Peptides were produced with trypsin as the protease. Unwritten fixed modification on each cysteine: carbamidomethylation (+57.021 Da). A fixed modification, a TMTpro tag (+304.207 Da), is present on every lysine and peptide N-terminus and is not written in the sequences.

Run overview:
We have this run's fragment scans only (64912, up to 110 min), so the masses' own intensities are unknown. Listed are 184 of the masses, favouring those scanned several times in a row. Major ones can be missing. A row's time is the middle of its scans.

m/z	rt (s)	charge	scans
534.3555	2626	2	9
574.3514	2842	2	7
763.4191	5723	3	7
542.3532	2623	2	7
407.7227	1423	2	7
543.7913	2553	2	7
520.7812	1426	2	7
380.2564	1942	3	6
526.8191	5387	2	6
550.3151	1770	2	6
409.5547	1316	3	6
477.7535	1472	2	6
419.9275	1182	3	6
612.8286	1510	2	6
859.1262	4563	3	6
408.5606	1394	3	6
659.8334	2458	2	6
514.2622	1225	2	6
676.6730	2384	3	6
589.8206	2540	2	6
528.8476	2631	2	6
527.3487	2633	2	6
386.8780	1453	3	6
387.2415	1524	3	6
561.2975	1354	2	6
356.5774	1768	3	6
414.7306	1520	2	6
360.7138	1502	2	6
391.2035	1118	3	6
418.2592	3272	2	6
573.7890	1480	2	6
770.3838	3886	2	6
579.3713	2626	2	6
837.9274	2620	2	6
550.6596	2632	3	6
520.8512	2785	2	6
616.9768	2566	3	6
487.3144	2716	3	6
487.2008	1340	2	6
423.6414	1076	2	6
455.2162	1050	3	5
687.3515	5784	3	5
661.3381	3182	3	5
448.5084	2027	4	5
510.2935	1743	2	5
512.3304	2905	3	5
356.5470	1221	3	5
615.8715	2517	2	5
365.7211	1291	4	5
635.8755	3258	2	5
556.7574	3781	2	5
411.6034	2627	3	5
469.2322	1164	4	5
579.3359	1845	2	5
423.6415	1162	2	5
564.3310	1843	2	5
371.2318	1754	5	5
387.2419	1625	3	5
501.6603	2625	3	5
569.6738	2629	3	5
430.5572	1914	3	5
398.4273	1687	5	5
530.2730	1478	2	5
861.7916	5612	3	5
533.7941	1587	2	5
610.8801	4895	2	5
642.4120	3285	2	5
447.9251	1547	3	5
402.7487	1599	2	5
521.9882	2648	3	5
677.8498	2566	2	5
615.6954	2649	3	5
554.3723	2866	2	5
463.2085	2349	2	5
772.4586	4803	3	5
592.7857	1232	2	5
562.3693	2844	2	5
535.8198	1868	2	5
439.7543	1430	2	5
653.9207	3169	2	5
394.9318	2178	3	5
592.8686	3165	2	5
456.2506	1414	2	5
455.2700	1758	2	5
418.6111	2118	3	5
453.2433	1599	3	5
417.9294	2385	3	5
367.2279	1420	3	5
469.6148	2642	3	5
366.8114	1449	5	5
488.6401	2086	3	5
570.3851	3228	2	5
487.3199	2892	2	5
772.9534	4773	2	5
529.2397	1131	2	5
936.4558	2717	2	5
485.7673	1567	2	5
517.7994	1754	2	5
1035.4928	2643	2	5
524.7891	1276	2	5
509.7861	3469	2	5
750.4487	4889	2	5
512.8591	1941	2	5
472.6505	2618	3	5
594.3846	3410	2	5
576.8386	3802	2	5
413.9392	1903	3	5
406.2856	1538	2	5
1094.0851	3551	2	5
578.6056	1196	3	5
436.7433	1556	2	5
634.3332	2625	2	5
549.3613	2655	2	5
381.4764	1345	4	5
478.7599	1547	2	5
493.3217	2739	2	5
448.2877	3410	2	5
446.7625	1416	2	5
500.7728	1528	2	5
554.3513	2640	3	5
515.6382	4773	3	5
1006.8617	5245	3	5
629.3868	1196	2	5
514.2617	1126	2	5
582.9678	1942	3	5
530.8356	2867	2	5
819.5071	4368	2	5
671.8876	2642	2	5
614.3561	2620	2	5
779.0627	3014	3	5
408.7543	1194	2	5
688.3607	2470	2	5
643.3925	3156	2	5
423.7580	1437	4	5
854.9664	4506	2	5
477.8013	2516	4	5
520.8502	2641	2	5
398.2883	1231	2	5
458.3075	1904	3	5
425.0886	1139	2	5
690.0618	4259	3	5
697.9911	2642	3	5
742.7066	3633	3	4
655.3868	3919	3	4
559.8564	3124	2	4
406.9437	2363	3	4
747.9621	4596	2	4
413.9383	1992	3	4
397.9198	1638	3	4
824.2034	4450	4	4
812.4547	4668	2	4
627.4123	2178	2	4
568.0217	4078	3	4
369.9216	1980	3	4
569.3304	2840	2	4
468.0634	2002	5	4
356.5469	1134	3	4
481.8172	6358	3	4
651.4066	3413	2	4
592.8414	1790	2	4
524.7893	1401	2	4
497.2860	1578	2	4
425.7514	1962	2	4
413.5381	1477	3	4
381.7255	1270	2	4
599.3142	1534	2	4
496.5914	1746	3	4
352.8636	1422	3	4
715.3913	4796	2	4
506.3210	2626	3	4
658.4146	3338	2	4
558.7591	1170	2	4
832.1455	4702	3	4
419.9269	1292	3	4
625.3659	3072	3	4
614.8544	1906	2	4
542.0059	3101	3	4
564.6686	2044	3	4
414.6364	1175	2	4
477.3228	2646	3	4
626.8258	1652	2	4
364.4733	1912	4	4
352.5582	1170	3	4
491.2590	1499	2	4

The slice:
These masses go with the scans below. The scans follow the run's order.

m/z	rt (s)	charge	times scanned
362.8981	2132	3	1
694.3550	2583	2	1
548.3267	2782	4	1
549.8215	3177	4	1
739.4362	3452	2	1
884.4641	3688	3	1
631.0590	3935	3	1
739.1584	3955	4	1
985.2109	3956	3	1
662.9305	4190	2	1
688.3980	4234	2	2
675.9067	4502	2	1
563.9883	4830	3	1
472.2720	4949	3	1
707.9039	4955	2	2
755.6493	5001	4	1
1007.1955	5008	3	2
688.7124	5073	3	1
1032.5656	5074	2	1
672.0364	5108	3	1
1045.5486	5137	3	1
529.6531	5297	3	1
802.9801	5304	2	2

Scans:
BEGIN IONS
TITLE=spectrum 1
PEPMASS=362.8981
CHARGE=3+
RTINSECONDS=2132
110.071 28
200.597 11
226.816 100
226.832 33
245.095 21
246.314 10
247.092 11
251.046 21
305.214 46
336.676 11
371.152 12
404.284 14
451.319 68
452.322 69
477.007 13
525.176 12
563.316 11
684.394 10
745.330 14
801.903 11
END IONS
Explained peaks: none
Possible sequences: no confident match

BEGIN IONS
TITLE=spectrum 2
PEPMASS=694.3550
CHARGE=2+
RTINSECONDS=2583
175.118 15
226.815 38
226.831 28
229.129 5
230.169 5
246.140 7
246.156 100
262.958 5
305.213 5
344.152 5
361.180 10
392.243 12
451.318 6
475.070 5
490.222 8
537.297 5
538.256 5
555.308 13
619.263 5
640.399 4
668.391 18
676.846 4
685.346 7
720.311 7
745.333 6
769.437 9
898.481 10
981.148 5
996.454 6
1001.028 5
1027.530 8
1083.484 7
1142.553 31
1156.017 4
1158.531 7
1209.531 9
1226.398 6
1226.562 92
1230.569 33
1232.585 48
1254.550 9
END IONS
Explained peaks:
175.118	y1 +R
246.156	y2 +A
361.180	y3 +D
490.222	y4 +E
619.263	y5 +E
720.311	y6 +T
996.454	y8 +YI
392.243	b1 +S
555.308	b2 +Y
668.391	b3 +I
769.437	b4 +T
898.481	b5 +E
1027.530	b6 +E
1142.553	b7 +D
229.129	y2-NH3
344.152	y3-NH3
537.297	b2-H2O
640.399	a3
685.346	parent-H2O++
305.213	cleaved tag
Possible sequences:
* SYITEEDAR, 0.99

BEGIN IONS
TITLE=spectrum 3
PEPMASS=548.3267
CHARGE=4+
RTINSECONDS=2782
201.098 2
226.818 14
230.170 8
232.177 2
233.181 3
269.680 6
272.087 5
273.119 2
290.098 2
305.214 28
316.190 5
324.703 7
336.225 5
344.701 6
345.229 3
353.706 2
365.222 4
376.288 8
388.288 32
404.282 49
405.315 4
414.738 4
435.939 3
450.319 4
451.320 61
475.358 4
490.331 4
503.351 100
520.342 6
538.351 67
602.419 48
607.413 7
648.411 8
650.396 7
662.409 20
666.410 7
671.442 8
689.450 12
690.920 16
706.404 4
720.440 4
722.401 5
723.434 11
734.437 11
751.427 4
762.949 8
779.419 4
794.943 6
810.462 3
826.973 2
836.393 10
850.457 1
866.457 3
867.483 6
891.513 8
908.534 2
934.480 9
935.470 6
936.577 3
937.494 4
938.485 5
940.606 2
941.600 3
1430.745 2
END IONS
Explained peaks:
451.320	y1 +K
538.351	y2 +S
269.680	y2++
666.410	y3 +Q
723.434	y4 +G
810.462	y5 +S
867.483	y6 +G
650.396	y7++ +K
751.427	y9++ +SD
794.943	y10++ +S
404.282	b1 +V
503.351	b2 +V
602.419	b3 +V
689.450	b4 +S
891.513	b6 +SD
662.409	b7++ +K
690.920	b8++ +G
734.437	b9++ +S
762.949	b10++ +G
826.973	b11++ +Q
520.342	y2-H2O
324.703	y3-H2O++
706.404	y4-NH3
353.706	y4-NH3++
850.457	y6-NH3
671.442	b4-H2O
376.288	a1
475.358	a2
272.087	int(SSD-H2O)
273.119	int(SGQ)
290.098	int(SSD)
490.331	int(KG)
722.401	int(SSDK)
305.214	cleaved tag
Possible sequences:
* VVVSSDKGSGQSK, 0.99

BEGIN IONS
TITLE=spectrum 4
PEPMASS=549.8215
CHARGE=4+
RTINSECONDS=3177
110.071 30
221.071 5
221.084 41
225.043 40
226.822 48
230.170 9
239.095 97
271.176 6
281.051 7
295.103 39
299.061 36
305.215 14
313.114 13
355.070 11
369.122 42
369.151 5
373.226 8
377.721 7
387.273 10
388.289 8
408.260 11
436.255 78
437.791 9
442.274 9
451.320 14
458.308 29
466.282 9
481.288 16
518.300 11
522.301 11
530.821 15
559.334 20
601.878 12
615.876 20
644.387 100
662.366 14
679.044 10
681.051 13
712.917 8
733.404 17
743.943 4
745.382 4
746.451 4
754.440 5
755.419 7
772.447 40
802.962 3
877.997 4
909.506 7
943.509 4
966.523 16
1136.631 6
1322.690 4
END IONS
Explained peaks:
387.273	y3 +VLR
458.308	y4 +A
644.387	y5 +W
772.447	y6 +Q
909.506	y7 +H
966.523	y8 +G
1136.631	y10 +GI
1322.690	y12 +AD
877.997	y13++ +K
442.274	b1 +H
437.791	b2++ +K
530.821	b4++ +AD
559.334	b5++ +G
373.226	b5+++
615.876	b6++ +I
712.917	b8++ +GH
518.300	b9+++ +Q
271.176	y2-NH3
755.419	y6-NH3
110.071	immonium H
305.215	cleaved tag
Possible sequences:
* HKADGIGHQWAVLR, 0.99

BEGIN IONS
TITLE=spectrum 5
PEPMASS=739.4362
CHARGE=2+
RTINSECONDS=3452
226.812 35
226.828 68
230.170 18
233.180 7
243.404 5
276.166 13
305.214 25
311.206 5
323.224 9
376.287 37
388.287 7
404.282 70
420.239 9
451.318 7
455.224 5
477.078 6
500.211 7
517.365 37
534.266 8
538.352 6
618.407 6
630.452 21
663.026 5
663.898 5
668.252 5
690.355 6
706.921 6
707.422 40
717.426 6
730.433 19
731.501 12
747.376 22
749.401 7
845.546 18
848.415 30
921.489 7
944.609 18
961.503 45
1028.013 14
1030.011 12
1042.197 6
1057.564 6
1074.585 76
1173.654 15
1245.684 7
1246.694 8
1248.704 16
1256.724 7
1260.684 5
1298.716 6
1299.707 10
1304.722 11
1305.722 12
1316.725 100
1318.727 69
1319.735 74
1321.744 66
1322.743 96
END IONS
Explained peaks:
534.266	y5
690.355	y7 +GV
747.376	y8 +G
848.415	y9 +T
961.503	y10 +L
1074.585	y11 +I
404.282	b1 +V
517.365	b2 +I
630.452	b3 +L
731.501	b4 +T
845.546	b6 +GG
944.609	b7 +V
1057.564	y11-NH3
376.287	a1
730.433	parent-H2O++
305.214	cleaved tag
Possible sequences:
* VILTGGVSANSR, 0.99

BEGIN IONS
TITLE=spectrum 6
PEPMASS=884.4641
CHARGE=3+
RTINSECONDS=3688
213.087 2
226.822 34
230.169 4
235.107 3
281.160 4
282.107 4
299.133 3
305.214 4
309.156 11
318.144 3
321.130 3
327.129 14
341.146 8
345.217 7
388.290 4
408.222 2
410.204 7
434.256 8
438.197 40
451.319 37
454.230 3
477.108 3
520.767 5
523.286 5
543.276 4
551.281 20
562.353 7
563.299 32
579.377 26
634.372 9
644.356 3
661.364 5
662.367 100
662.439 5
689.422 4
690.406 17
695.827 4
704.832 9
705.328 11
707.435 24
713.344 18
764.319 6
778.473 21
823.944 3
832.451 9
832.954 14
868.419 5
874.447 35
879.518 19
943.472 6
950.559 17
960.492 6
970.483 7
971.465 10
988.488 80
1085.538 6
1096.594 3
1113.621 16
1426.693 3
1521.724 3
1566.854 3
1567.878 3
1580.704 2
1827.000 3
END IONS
Explained peaks:
451.319	y1 +K
579.377	y2 +Q
707.435	y3 +Q
778.473	y4 +A
879.518	y5 +T
950.559	y6 +A
1113.621	y7 +Y
1566.854	y11
832.451	y12++ +P
434.256	b1 +E
563.299	b2 +E
662.367	b3 +V
874.447	b5 +PD
988.488	b6 +N
1085.538	b7 +P
562.353	y2-NH3
689.422	y3-H2O
690.406	y3-NH3
1096.594	y7-NH3
823.944	y12-NH3++
644.356	b3-H2O
970.483	b6-H2O
971.465	b6-NH3
1521.724	b11-NH3
634.372	a3
960.492	a6
213.087	int(PD)
235.107	int(YA)
309.156	int(NPP)
327.129	int(PDN)
341.146	int(PNE)
438.197	int(PPNE)
454.230	int(PNEI)
551.281	int(PPNEI)
305.214	cleaved tag
832.954	y12++ isotope
Possible sequences:
* EEVPDNPPNEIYATAQQK, 0.99

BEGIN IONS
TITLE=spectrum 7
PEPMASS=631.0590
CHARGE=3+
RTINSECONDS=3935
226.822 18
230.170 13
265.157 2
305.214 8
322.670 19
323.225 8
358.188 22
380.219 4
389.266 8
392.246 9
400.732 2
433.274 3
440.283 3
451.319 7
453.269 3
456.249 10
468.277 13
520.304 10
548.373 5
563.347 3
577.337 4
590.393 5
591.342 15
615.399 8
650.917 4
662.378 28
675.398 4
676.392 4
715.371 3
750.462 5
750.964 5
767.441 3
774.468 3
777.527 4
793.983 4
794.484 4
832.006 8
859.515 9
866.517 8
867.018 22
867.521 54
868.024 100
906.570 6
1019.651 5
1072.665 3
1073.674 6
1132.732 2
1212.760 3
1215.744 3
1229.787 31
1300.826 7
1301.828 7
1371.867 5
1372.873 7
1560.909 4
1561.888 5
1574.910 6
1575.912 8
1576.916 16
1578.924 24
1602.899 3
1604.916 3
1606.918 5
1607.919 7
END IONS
Explained peaks:
777.527	y4
389.266	y4++
906.570	y5 +E
1019.651	y6 +L
1132.732	y7 +L
1229.787	y8 +P
615.399	y8++
1300.826	y9 +A
650.917	y9++
1371.867	y10 +A
750.462	y11++ +Q
392.246	b1 +S
520.304	b2 +Q
591.342	b3 +A
662.378	b4 +A
590.393	y2-NH3
1212.760	y8-NH3
563.347	a3
453.269	int(PLLE)
305.214	cleaved tag
750.964	y11++ isotope
1301.828	y9 isotope
1372.873	y10 isotope
Possible sequences:
* SQAAPLLEAVKR, 0.99

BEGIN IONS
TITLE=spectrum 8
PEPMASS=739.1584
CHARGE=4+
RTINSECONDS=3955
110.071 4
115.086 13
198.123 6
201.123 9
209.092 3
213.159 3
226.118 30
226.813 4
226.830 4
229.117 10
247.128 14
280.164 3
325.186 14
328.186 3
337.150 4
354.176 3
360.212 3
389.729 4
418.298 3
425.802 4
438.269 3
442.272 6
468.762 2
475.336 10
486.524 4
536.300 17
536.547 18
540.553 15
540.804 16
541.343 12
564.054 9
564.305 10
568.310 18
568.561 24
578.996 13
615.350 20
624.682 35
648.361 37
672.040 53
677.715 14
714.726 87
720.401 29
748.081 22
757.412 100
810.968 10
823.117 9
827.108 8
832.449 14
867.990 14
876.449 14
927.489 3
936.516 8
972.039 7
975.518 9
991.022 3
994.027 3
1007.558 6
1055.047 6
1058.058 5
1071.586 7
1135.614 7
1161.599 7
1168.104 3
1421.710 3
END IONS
Explained peaks:
247.128	y2 +DI
360.212	y3 +L
418.298	b1 +L
425.802	b2++ +K
475.336	b3++ +V
810.968	b9++
867.990	b10++ +N
578.996	b10+++
936.516	b11++ +H
624.682	b11+++
972.039	b12++ +A
648.361	b12+++
1007.558	b13++ +A
672.040	b13+++
1071.586	b14++ +Q
714.726	b14+++
1135.614	b15++ +Q
757.412	b15+++
832.449	b17+++ +PQ
229.117	y2-H2O
198.123	int(QP-CO)
213.159	int(VL)
226.118	int(QP)
325.186	int(PQV)
328.186	int(VLD)
354.176	int(QQP)
438.269	int(PQVL)
110.071	immonium H
Possible sequences:
* LKVYAGNEHNHAAQQPQVLDI, 0.99
Looks chimeric with: HVPGTPYWVITNTNTGR/3 at m/z 739.73, with b2 541.343, y8 876.449, y9 975.518, y10 1161.599, y12 1421.710

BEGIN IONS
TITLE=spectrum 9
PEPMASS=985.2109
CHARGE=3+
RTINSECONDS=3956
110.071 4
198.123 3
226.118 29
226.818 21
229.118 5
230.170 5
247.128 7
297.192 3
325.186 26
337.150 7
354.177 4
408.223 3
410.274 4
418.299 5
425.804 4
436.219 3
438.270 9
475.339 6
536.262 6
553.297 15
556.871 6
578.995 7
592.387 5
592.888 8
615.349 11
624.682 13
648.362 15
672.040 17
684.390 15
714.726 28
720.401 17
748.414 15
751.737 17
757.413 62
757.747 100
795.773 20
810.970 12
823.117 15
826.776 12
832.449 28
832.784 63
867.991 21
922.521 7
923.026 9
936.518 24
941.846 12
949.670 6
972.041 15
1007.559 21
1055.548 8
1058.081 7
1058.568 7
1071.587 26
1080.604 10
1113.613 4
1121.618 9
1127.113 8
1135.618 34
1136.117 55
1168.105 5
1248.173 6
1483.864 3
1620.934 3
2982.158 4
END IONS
Same neutral mass as scan 8, at another charge and at about the same time. Shared peaks include that scan's b9++, b10++, b11++, b12++, b13++, b14++, b15++ and y2.
Explained peaks:
247.128	y2 +DI
684.390	y6
418.299	b1 +L
425.804	b2++ +K
949.670	b3 +V
475.339	b3++
556.871	b4++ +Y
592.387	b5++ +A
1483.864	b8 +GNE
1620.934	b9 +H
810.970	b9++
867.991	b10++ +N
936.518	b11++ +H
972.041	b12++ +A
1007.559	b13++ +A
1071.587	b14++ +Q
1135.618	b15++ +Q
1248.173	b17++ +PQ
229.118	y2-H2O
1127.113	b15-NH3++
325.186	int(PQV)
354.177	int(QQP)
438.270	int(PQVL)
553.297	int(PQVLD)
110.071	immonium H
1136.117	b15++ isotope
Possible sequences:
* LKVYAGNEHNHAAQQPQVLDI, 0.99

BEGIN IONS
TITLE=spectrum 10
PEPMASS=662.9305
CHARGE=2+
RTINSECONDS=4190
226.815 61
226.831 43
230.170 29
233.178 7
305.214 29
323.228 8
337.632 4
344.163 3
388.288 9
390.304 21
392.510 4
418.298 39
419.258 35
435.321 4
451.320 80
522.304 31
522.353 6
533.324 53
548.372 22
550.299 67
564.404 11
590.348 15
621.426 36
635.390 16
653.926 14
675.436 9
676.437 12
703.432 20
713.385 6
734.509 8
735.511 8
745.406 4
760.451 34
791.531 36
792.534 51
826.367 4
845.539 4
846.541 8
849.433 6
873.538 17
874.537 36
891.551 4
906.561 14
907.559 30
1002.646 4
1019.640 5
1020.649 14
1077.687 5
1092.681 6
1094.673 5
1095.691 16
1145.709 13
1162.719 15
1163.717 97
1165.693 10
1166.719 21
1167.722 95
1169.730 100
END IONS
Explained peaks:
451.320	y1 +K
564.404	y2 +I
621.426	y3 +G
734.509	y4 +L
791.531	y5 +G
906.561	y6 +D
418.298	b1 +I
533.324	b2 +D
590.348	b3 +G
703.432	b4 +L
760.451	b5 +G
873.538	b6 +I
390.304	a1
675.436	a4
845.539	a6
305.214	cleaved tag
676.437	a4 isotope
735.511	y4 isotope
792.534	y5 isotope
846.541	a6 isotope
874.537	b6 isotope
907.559	y6 isotope
Possible sequences:
* IDGLGIK via the M+1 peak, 0.99

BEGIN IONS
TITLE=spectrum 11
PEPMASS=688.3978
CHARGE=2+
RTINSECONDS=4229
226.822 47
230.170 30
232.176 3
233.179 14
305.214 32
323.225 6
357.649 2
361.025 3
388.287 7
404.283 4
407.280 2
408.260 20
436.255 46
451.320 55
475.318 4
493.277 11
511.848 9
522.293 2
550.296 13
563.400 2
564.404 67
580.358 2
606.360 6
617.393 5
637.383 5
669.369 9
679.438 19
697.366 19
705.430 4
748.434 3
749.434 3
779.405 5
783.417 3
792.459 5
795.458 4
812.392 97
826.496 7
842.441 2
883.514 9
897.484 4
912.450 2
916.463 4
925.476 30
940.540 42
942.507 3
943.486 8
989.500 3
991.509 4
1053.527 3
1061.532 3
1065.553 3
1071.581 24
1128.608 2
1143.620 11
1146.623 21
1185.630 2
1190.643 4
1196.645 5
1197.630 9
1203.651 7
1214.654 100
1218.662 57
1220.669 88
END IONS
Explained peaks:
451.320	y1 +K
564.404	y2 +L
826.496	y4 +FN[Deamidated]
883.514	y5 +G
940.540	y6 +G
436.255	b1 +M
493.277	b2 +G
550.296	b3 +G
697.366	b4 +F
812.392	b5 +N[Deamidated]
925.476	b6 +L
408.260	a1
669.369	a4
897.484	a6
305.214	cleaved tag
Possible sequences:
* MGGFN[Deamidated]LK, 0.99

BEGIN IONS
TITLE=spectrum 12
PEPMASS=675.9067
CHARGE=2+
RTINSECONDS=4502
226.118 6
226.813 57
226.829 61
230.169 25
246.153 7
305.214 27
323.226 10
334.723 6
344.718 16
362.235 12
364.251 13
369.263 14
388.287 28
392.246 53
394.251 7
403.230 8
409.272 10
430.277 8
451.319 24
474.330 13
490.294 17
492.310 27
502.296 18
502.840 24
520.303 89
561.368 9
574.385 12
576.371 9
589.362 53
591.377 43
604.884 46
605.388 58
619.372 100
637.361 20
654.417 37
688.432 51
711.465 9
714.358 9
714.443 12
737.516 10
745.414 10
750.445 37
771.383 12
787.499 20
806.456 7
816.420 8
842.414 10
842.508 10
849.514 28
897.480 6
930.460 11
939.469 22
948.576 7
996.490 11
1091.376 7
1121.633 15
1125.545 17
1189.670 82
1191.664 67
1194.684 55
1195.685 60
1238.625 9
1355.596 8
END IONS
Explained peaks:
403.230	y3 +VER
502.296	y4 +V
714.443	y6 +LV
842.508	y8 +GA
362.235	b1 +G
637.361	b4 +FGA
750.445	b5 +L
849.514	b6 +V
948.576	b7 +V
305.214	cleaved tag
Possible sequences:
* GFGALVVVER, 0.90

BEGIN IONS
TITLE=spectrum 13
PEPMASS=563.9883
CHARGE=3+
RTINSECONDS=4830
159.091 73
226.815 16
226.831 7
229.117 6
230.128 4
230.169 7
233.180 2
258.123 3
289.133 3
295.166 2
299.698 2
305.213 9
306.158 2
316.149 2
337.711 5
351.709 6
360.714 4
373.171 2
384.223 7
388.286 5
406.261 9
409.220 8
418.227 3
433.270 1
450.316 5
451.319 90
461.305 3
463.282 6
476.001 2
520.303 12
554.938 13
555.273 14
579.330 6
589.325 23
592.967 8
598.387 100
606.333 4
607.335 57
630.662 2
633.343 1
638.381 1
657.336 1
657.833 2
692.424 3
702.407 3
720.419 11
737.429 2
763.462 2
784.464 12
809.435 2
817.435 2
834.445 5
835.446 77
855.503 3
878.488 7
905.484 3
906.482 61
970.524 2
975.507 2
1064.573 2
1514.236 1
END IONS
Explained peaks:
451.319	y1 +K
598.387	y2 +F
299.698	y2++
784.464	y3 +W
855.503	y4 +A
970.524	y5 +D
406.261	b1 +T
463.282	b2 +G
520.303	b3 +G
607.335	b4 +S
720.419	b5 +L
835.446	b6 +D
906.482	b7 +A
384.223	y3-NH3++
589.325	b4-H2O
702.407	b5-H2O
817.435	b6-H2O
692.424	a5
878.488	a7
229.117	int(LD)
230.128	int(AW-CO)
258.123	int(AW)
316.149	int(SLD)
373.171	int(GSLD)
159.091	immonium W
305.213	cleaved tag
Possible sequences:
* TGGSLDAWFK, 0.99

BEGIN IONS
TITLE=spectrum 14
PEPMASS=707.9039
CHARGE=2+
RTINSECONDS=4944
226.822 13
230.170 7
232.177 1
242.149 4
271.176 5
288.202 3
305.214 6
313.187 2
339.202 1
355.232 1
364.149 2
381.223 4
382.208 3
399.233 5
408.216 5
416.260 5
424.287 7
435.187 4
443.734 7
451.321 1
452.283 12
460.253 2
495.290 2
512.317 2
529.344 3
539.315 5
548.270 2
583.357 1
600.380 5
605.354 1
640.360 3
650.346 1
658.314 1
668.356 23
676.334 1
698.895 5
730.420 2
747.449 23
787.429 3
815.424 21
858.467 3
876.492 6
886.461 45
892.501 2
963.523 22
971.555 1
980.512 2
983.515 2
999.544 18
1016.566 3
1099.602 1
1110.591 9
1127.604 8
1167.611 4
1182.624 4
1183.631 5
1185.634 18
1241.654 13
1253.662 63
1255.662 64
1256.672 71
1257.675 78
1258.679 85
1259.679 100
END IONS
Explained peaks:
288.202	y2 +LR
416.260	y3 +Q
529.344	y4 +L
600.380	y5 +A
747.449	y6 +F
876.492	y7 +E
963.523	y8 +S
452.283	b1 +F
539.315	b2 +S
668.356	b3 +E
815.424	b4 +F
886.461	b5 +A
999.544	b6 +L
1127.604	b7 +Q
271.176	y2-NH3
399.233	y3-NH3
512.317	y4-NH3
583.357	y5-NH3
730.420	y6-NH3
650.346	b3-H2O
424.287	a1
640.360	a3
787.429	a4
858.467	a5
971.555	a6
1099.602	a7
698.895	parent-H2O++
313.187	int(ALQ)
355.232	int(LQL)
364.149	int(SEF)
435.187	int(SEFA)
460.253	int(FALQ)
305.214	cleaved tag
Possible sequences:
* FSEFALQLR, 0.99

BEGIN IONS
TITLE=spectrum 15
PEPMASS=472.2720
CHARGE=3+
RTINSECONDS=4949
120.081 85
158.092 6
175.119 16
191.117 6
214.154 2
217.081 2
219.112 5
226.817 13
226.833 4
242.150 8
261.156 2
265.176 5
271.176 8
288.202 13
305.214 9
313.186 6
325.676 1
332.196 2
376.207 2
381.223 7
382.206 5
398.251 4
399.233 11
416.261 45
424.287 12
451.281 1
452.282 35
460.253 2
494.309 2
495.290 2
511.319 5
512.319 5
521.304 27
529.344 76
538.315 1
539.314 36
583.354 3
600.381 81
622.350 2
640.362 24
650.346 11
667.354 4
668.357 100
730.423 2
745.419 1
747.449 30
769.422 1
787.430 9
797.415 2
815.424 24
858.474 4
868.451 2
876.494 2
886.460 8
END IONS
The same neutral mass as scan 14, at another charge and at about the same time. Shared peaks include scan 14's b4, b5, y2, y3, y4, y5, y6 and y7.
Explained peaks:
175.119	y1 +R
288.202	y2 +L
416.261	y3 +Q
529.344	y4 +L
265.176	y4++
600.381	y5 +A
747.449	y6 +F
876.494	y7 +E
452.282	b1 +F
539.314	b2 +S
668.357	b3 +E
815.424	b4 +F
886.460	b5 +A
158.092	y1-NH3
271.176	y2-NH3
398.251	y3-H2O
399.233	y3-NH3
512.319	y4-NH3
583.354	y5-NH3
730.423	y6-NH3
858.474	y7-H2O
521.304	b2-H2O
650.346	b3-H2O
797.415	b4-H2O
868.451	b5-H2O
424.287	a1
511.319	a2
640.362	a3
787.430	a4
191.117	int(FA-CO)
214.154	int(LQ-CO)
217.081	int(SE)
219.112	int(FA)
242.150	int(LQ)
313.186	int(ALQ)
332.196	int(FAL)
460.253	int(FALQ)
120.081	immonium F
305.214	cleaved tag
Possible sequences:
* FSEFALQLR, 0.99

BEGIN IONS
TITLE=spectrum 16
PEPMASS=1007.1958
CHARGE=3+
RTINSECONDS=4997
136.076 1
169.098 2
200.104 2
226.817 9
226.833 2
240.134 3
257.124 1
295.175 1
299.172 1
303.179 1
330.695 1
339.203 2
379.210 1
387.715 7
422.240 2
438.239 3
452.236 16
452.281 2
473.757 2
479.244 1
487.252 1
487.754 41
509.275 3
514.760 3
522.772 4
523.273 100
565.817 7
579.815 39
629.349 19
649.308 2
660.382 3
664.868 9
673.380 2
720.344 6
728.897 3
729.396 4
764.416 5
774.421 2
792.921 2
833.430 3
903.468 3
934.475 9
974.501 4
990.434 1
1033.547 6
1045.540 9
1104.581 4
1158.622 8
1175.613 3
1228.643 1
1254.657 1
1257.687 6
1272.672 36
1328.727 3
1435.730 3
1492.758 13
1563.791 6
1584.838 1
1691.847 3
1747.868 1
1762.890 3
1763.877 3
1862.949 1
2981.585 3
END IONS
Explained peaks:
303.179	y3 +AGR
649.308	y6 +TNM
720.344	y7 +A
833.430	y8 +I
934.475	y9 +T
1033.547	y10 +V
1104.581	y11 +A
1175.613	y12 +A
1272.672	y13 +P
1435.730	y14 +Y
1492.758	y15 +G
1563.791	y16 +A
1691.847	y17 +Q
1762.890	y18 +A
452.281	b1 +F
295.175	b2++ +H
660.382	b3 +A
330.695	b3++
774.421	b4 +N
387.715	b4++
903.468	b5 +E
452.236	b5++
974.501	b6 +A
487.754	b6++
1045.540	b7 +A
523.273	b7++
1158.622	b8 +I
579.815	b8++
1257.687	b9 +V
629.349	b9++
1328.727	b10 +A
664.868	b10++
728.897	b11++ +Q
764.416	b12++ +A
1584.838	b13 +G
792.921	b13++
1254.657	y13-H2O
479.244	b6-NH3++
514.760	b7-NH3++
169.098	int(PA)
200.104	int(AQ)
240.134	int(PAA)
257.124	int(QAG)
299.172	int(VAQ)
339.203	int(PAAV)
136.076	immonium Y
729.396	b11++ isotope
Possible sequences:
* FHANEAAIVAQAGYPAAVTIATNMAGR, 0.99

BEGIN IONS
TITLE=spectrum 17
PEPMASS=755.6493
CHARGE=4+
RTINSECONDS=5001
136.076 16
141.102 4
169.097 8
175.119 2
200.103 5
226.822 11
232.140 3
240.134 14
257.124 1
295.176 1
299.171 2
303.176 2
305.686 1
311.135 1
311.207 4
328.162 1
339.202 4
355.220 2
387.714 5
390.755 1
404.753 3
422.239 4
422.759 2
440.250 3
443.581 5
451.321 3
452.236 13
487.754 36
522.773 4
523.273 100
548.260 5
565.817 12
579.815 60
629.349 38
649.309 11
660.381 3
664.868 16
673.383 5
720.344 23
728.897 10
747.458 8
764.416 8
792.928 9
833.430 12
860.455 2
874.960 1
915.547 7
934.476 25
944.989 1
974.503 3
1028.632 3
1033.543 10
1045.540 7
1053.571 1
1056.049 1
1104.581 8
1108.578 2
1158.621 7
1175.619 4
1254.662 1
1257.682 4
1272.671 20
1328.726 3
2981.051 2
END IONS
The same neutral mass as scan 16, in a different charge state and at about the same time. The peaks in common include that scan's y6, y7, y8, y9, y10, y11, y12 and y13.
Explained peaks:
175.119	y1 +R
232.140	y2 +G
303.176	y3 +A
548.260	y5 +NM
649.309	y6 +T
720.344	y7 +A
833.430	y8 +I
934.476	y9 +T
1033.543	y10 +V
1104.581	y11 +A
1175.619	y12 +A
1272.671	y13 +P
295.176	b2++ +FH
660.381	b3 +A
387.714	b4++ +N
452.236	b5++ +E
974.503	b6 +A
487.754	b6++
1045.540	b7 +A
523.273	b7++
1158.621	b8 +I
579.815	b8++
1257.682	b9 +V
629.349	b9++
1328.726	b10 +A
664.868	b10++
728.897	b11++ +Q
764.416	b12++ +A
792.928	b13++ +G
1254.662	y13-H2O
141.102	int(PA-CO)
169.097	int(PA)
200.103	int(AQ)
240.134	int(PAA)
257.124	int(QAG)
299.171	int(VAQ)
328.162	int(AQAG)
339.202	int(PAAV)
440.250	int(PAAVT)
136.076	immonium Y
Possible sequences:
* FHANEAAIVAQAGYPAAVTIATNMAGR, 0.99

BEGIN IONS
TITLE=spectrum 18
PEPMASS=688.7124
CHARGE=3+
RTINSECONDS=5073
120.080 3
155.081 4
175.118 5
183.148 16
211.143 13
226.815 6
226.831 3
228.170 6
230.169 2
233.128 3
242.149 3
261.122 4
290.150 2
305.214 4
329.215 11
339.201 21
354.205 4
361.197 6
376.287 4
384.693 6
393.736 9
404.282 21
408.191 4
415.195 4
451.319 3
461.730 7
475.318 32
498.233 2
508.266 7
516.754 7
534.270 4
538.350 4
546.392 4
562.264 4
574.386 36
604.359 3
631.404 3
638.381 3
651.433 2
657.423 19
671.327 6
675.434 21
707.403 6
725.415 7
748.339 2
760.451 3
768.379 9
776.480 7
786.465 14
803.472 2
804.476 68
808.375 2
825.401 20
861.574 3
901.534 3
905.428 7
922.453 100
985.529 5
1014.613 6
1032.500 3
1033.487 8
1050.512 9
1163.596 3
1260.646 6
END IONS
Explained peaks:
175.118	y1 +R
361.197	y2 +W
508.266	y3 +F
671.327	y4 +Y
768.379	y5 +P
384.693	y5++
825.401	y6 +G
922.453	y7 +P
461.730	y7++
1050.512	y8 +Q
1163.596	y9 +L
1260.646	y10 +P
404.282	b1 +V
475.318	b2 +A
574.386	b3 +V
675.434	b4 +T
804.476	b5 +E
901.534	b6 +P
1014.613	b7 +L
808.375	y6-NH3
905.428	y7-NH3
1033.487	y8-NH3
657.423	b4-H2O
786.465	b5-H2O
376.287	a1
546.392	a3
776.480	a5
155.081	int(PG)
183.148	int(PL-CO)
211.143	int(PL)
233.128	int(PY-CO)
242.149	int(LQ)
261.122	int(PY)
339.201	int(PLQ)
408.191	int(PYF)
415.195	int(PGPY)
562.264	int(PGPYF)
748.339	int(PGPYFW)
120.080	immonium F
305.214	cleaved tag
Possible sequences:
* VAVTEPLQPGPYFWR, 0.99

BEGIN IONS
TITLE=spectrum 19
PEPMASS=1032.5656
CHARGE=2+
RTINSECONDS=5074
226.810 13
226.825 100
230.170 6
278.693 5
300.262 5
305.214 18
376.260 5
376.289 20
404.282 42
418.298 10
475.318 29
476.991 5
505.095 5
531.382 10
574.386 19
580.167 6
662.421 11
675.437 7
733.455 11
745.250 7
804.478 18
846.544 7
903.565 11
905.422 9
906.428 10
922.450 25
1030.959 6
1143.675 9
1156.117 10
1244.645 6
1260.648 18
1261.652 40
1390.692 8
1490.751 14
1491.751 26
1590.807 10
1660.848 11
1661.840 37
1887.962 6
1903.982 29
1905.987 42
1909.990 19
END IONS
Same neutral mass as scan 18, in a different charge state and at about the same time. Recurring here: scan 18's b1, b2, b3, b4, b5, y7 and y10.
Explained peaks:
922.450	y7
1260.648	y10 +PLQ
1490.751	y12 +TE
1660.848	y14 +AV
404.282	b1 +V
475.318	b2 +A
574.386	b3 +V
675.437	b4 +T
804.478	b5 +E
905.422	y7-NH3
376.289	a1
305.214	cleaved tag
906.428	y7-NH3 isotope
Possible sequences:
* VAVTEPLQPGPYFWR, 0.90

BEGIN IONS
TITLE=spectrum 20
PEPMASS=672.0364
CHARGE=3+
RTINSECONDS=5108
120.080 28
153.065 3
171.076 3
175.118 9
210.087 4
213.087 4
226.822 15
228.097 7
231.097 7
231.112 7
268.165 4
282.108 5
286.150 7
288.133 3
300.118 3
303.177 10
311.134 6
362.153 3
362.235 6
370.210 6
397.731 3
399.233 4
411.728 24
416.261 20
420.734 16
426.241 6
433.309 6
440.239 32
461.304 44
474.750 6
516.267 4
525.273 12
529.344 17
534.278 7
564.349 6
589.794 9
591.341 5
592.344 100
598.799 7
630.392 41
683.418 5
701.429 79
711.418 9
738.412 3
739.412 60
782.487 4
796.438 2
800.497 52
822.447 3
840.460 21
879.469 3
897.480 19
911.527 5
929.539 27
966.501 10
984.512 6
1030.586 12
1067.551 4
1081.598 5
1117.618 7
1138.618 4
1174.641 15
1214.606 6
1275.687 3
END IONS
Explained peaks:
175.118	y1 +R
303.177	y2 +Q
416.261	y3 +L
529.344	y4 +L
630.392	y5 +T
701.429	y6 +A
800.497	y7 +V
929.539	y8 +E
1030.586	y9 +T
1117.618	y10 +S
1174.641	y11 +G
1275.687	y12 +T
362.235	b1 +G
461.304	b2 +V
592.344	b3 +M
739.412	b4 +F
840.460	b5 +T
897.480	b6 +G
984.512	b7 +S
1214.606	b9 +TE
286.150	y2-NH3
399.233	y3-NH3
683.418	y6-H2O
782.487	y7-H2O
911.527	y8-H2O
822.447	b5-H2O
879.469	b6-H2O
966.501	b7-H2O
1067.551	b8-H2O
433.309	a2
564.349	a3
711.418	a4
213.087	int(TE-H2O)
231.097	int(TE)
120.080	immonium F
Possible sequences:
* GVMFTGSTEVATLLQR, 0.99

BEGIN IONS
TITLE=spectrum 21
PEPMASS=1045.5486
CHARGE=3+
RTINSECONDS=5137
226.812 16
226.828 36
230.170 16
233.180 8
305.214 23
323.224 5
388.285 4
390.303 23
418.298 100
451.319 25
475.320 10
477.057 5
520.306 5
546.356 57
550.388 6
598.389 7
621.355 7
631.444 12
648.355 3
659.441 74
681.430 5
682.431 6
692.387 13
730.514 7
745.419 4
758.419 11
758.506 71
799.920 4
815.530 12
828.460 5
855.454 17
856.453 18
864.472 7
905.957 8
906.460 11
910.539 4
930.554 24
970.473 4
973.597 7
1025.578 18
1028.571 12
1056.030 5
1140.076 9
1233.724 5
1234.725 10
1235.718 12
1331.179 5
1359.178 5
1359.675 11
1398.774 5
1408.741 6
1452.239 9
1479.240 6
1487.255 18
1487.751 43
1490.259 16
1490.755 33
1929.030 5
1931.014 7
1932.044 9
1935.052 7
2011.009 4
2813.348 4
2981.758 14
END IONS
Explained peaks:
451.319	y1 +K
598.389	y2 +F
758.419	y3 +C
1025.578	y6 +PAV
2011.009	y15
1359.178	y21++
418.298	b1 +L
475.320	b2 +G
864.472	b5 +PYE
799.920	b11++
905.957	b13++ +PD
970.473	b14++ +E
390.303	a1
305.214	cleaved tag
906.460	b13++ isotope
1359.675	y21++ isotope
Possible sequences:
* LGPYEFICTGRPDEGIPAVCFK, 0.99
Looks chimeric with: GGTTAYPNLLDMVK/2 at m/z 1044.59, with b3 520.306, y2 550.388, b4 621.355, y3 681.430, b5 692.387, b6 855.454, y8 1233.724

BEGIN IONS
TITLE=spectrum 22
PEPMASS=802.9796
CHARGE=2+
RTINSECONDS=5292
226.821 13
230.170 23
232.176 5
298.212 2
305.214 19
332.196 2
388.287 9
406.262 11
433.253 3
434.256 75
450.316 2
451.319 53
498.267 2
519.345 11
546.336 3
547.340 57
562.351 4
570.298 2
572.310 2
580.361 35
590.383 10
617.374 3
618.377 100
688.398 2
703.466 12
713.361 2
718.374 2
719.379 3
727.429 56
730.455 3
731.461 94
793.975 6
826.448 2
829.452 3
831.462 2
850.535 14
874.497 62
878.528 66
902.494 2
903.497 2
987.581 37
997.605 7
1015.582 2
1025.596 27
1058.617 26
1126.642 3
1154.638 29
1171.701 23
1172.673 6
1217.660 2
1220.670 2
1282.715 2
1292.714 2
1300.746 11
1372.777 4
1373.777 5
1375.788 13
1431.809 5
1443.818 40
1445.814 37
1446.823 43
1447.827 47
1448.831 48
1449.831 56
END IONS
Explained peaks:
451.319	y1 +K
580.361	y2 +E
727.429	y3 +F
874.497	y4 +F
987.581	y5 +L
1058.617	y6 +A
1171.701	y7 +L
434.256	b1 +E
547.340	b2 +L
618.377	b3 +A
731.461	b4 +L
878.528	b5 +F
1025.596	b6 +F
1154.638	b7 +E
562.351	y2-H2O
406.262	a1
519.345	a2
590.383	a3
703.466	a4
850.535	a5
997.605	a6
1126.642	a7
793.975	parent-H2O++
298.212	int(LAL)
332.196	int(ALF)
305.214	cleaved tag
Possible sequences:
* ELALFFEK, 0.99

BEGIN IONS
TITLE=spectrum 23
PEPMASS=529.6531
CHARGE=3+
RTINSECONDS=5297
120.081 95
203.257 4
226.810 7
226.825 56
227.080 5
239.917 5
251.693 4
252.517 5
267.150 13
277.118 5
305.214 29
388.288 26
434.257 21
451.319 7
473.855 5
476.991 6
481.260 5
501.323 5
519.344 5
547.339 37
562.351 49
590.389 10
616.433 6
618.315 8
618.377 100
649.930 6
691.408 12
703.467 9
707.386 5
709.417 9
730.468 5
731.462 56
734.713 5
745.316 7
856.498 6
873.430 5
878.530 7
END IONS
Relative to scan 22, the neutral mass is about 18.01 Da lighter. The peaks in common include that scan's b1, b2, b3, b4, b5 and y1. Shifted by that mass: that scan's y2 to 562.351, y3 to 709.417.
Explained peaks:
451.319	y1 +K
562.351	y2 +E[Dehydrated]
709.417	y3 +F
434.257	b1 +E
547.339	b2 +L
618.377	b3 +A
731.462	b4 +L
878.530	b5 +F
691.408	y3-H2O
519.344	a2
703.467	a4
120.081	immonium F
305.214	cleaved tag
Possible sequences:
* ELALFFE[Dehydrated]K, 0.90

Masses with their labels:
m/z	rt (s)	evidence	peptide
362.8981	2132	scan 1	unknown
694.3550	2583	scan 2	SYITEEDAR
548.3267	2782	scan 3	VVVSSDKGSGQSK
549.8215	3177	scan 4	HKADGIGHQWAVLR
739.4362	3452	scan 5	VILTGGVSANSR
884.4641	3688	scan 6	EEVPDNPPNEIYATAQQK
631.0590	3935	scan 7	SQAAPLLEAVKR
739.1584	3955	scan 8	LKVYAGNEHNHAAQQPQVLDI
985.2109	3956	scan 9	LKVYAGNEHNHAAQQPQVLDI
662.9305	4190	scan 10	IDGLGIK via the M+1 peak
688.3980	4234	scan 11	MGGFN[Deamidated]LK
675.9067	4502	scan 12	GFGALVVVER
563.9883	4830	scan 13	TGGSLDAWFK
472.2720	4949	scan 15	FSEFALQLR
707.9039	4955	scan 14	FSEFALQLR
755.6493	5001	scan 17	FHANEAAIVAQAGYPAAVTIATNMAGR
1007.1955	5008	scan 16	FHANEAAIVAQAGYPAAVTIATNMAGR
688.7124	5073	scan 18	VAVTEPLQPGPYFWR
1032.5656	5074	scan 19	VAVTEPLQPGPYFWR
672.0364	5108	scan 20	GVMFTGSTEVATLLQR
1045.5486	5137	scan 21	LGPYEFICTGRPDEGIPAVCFK
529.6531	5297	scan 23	ELALFFE[Dehydrated]K
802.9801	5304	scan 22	ELALFFEK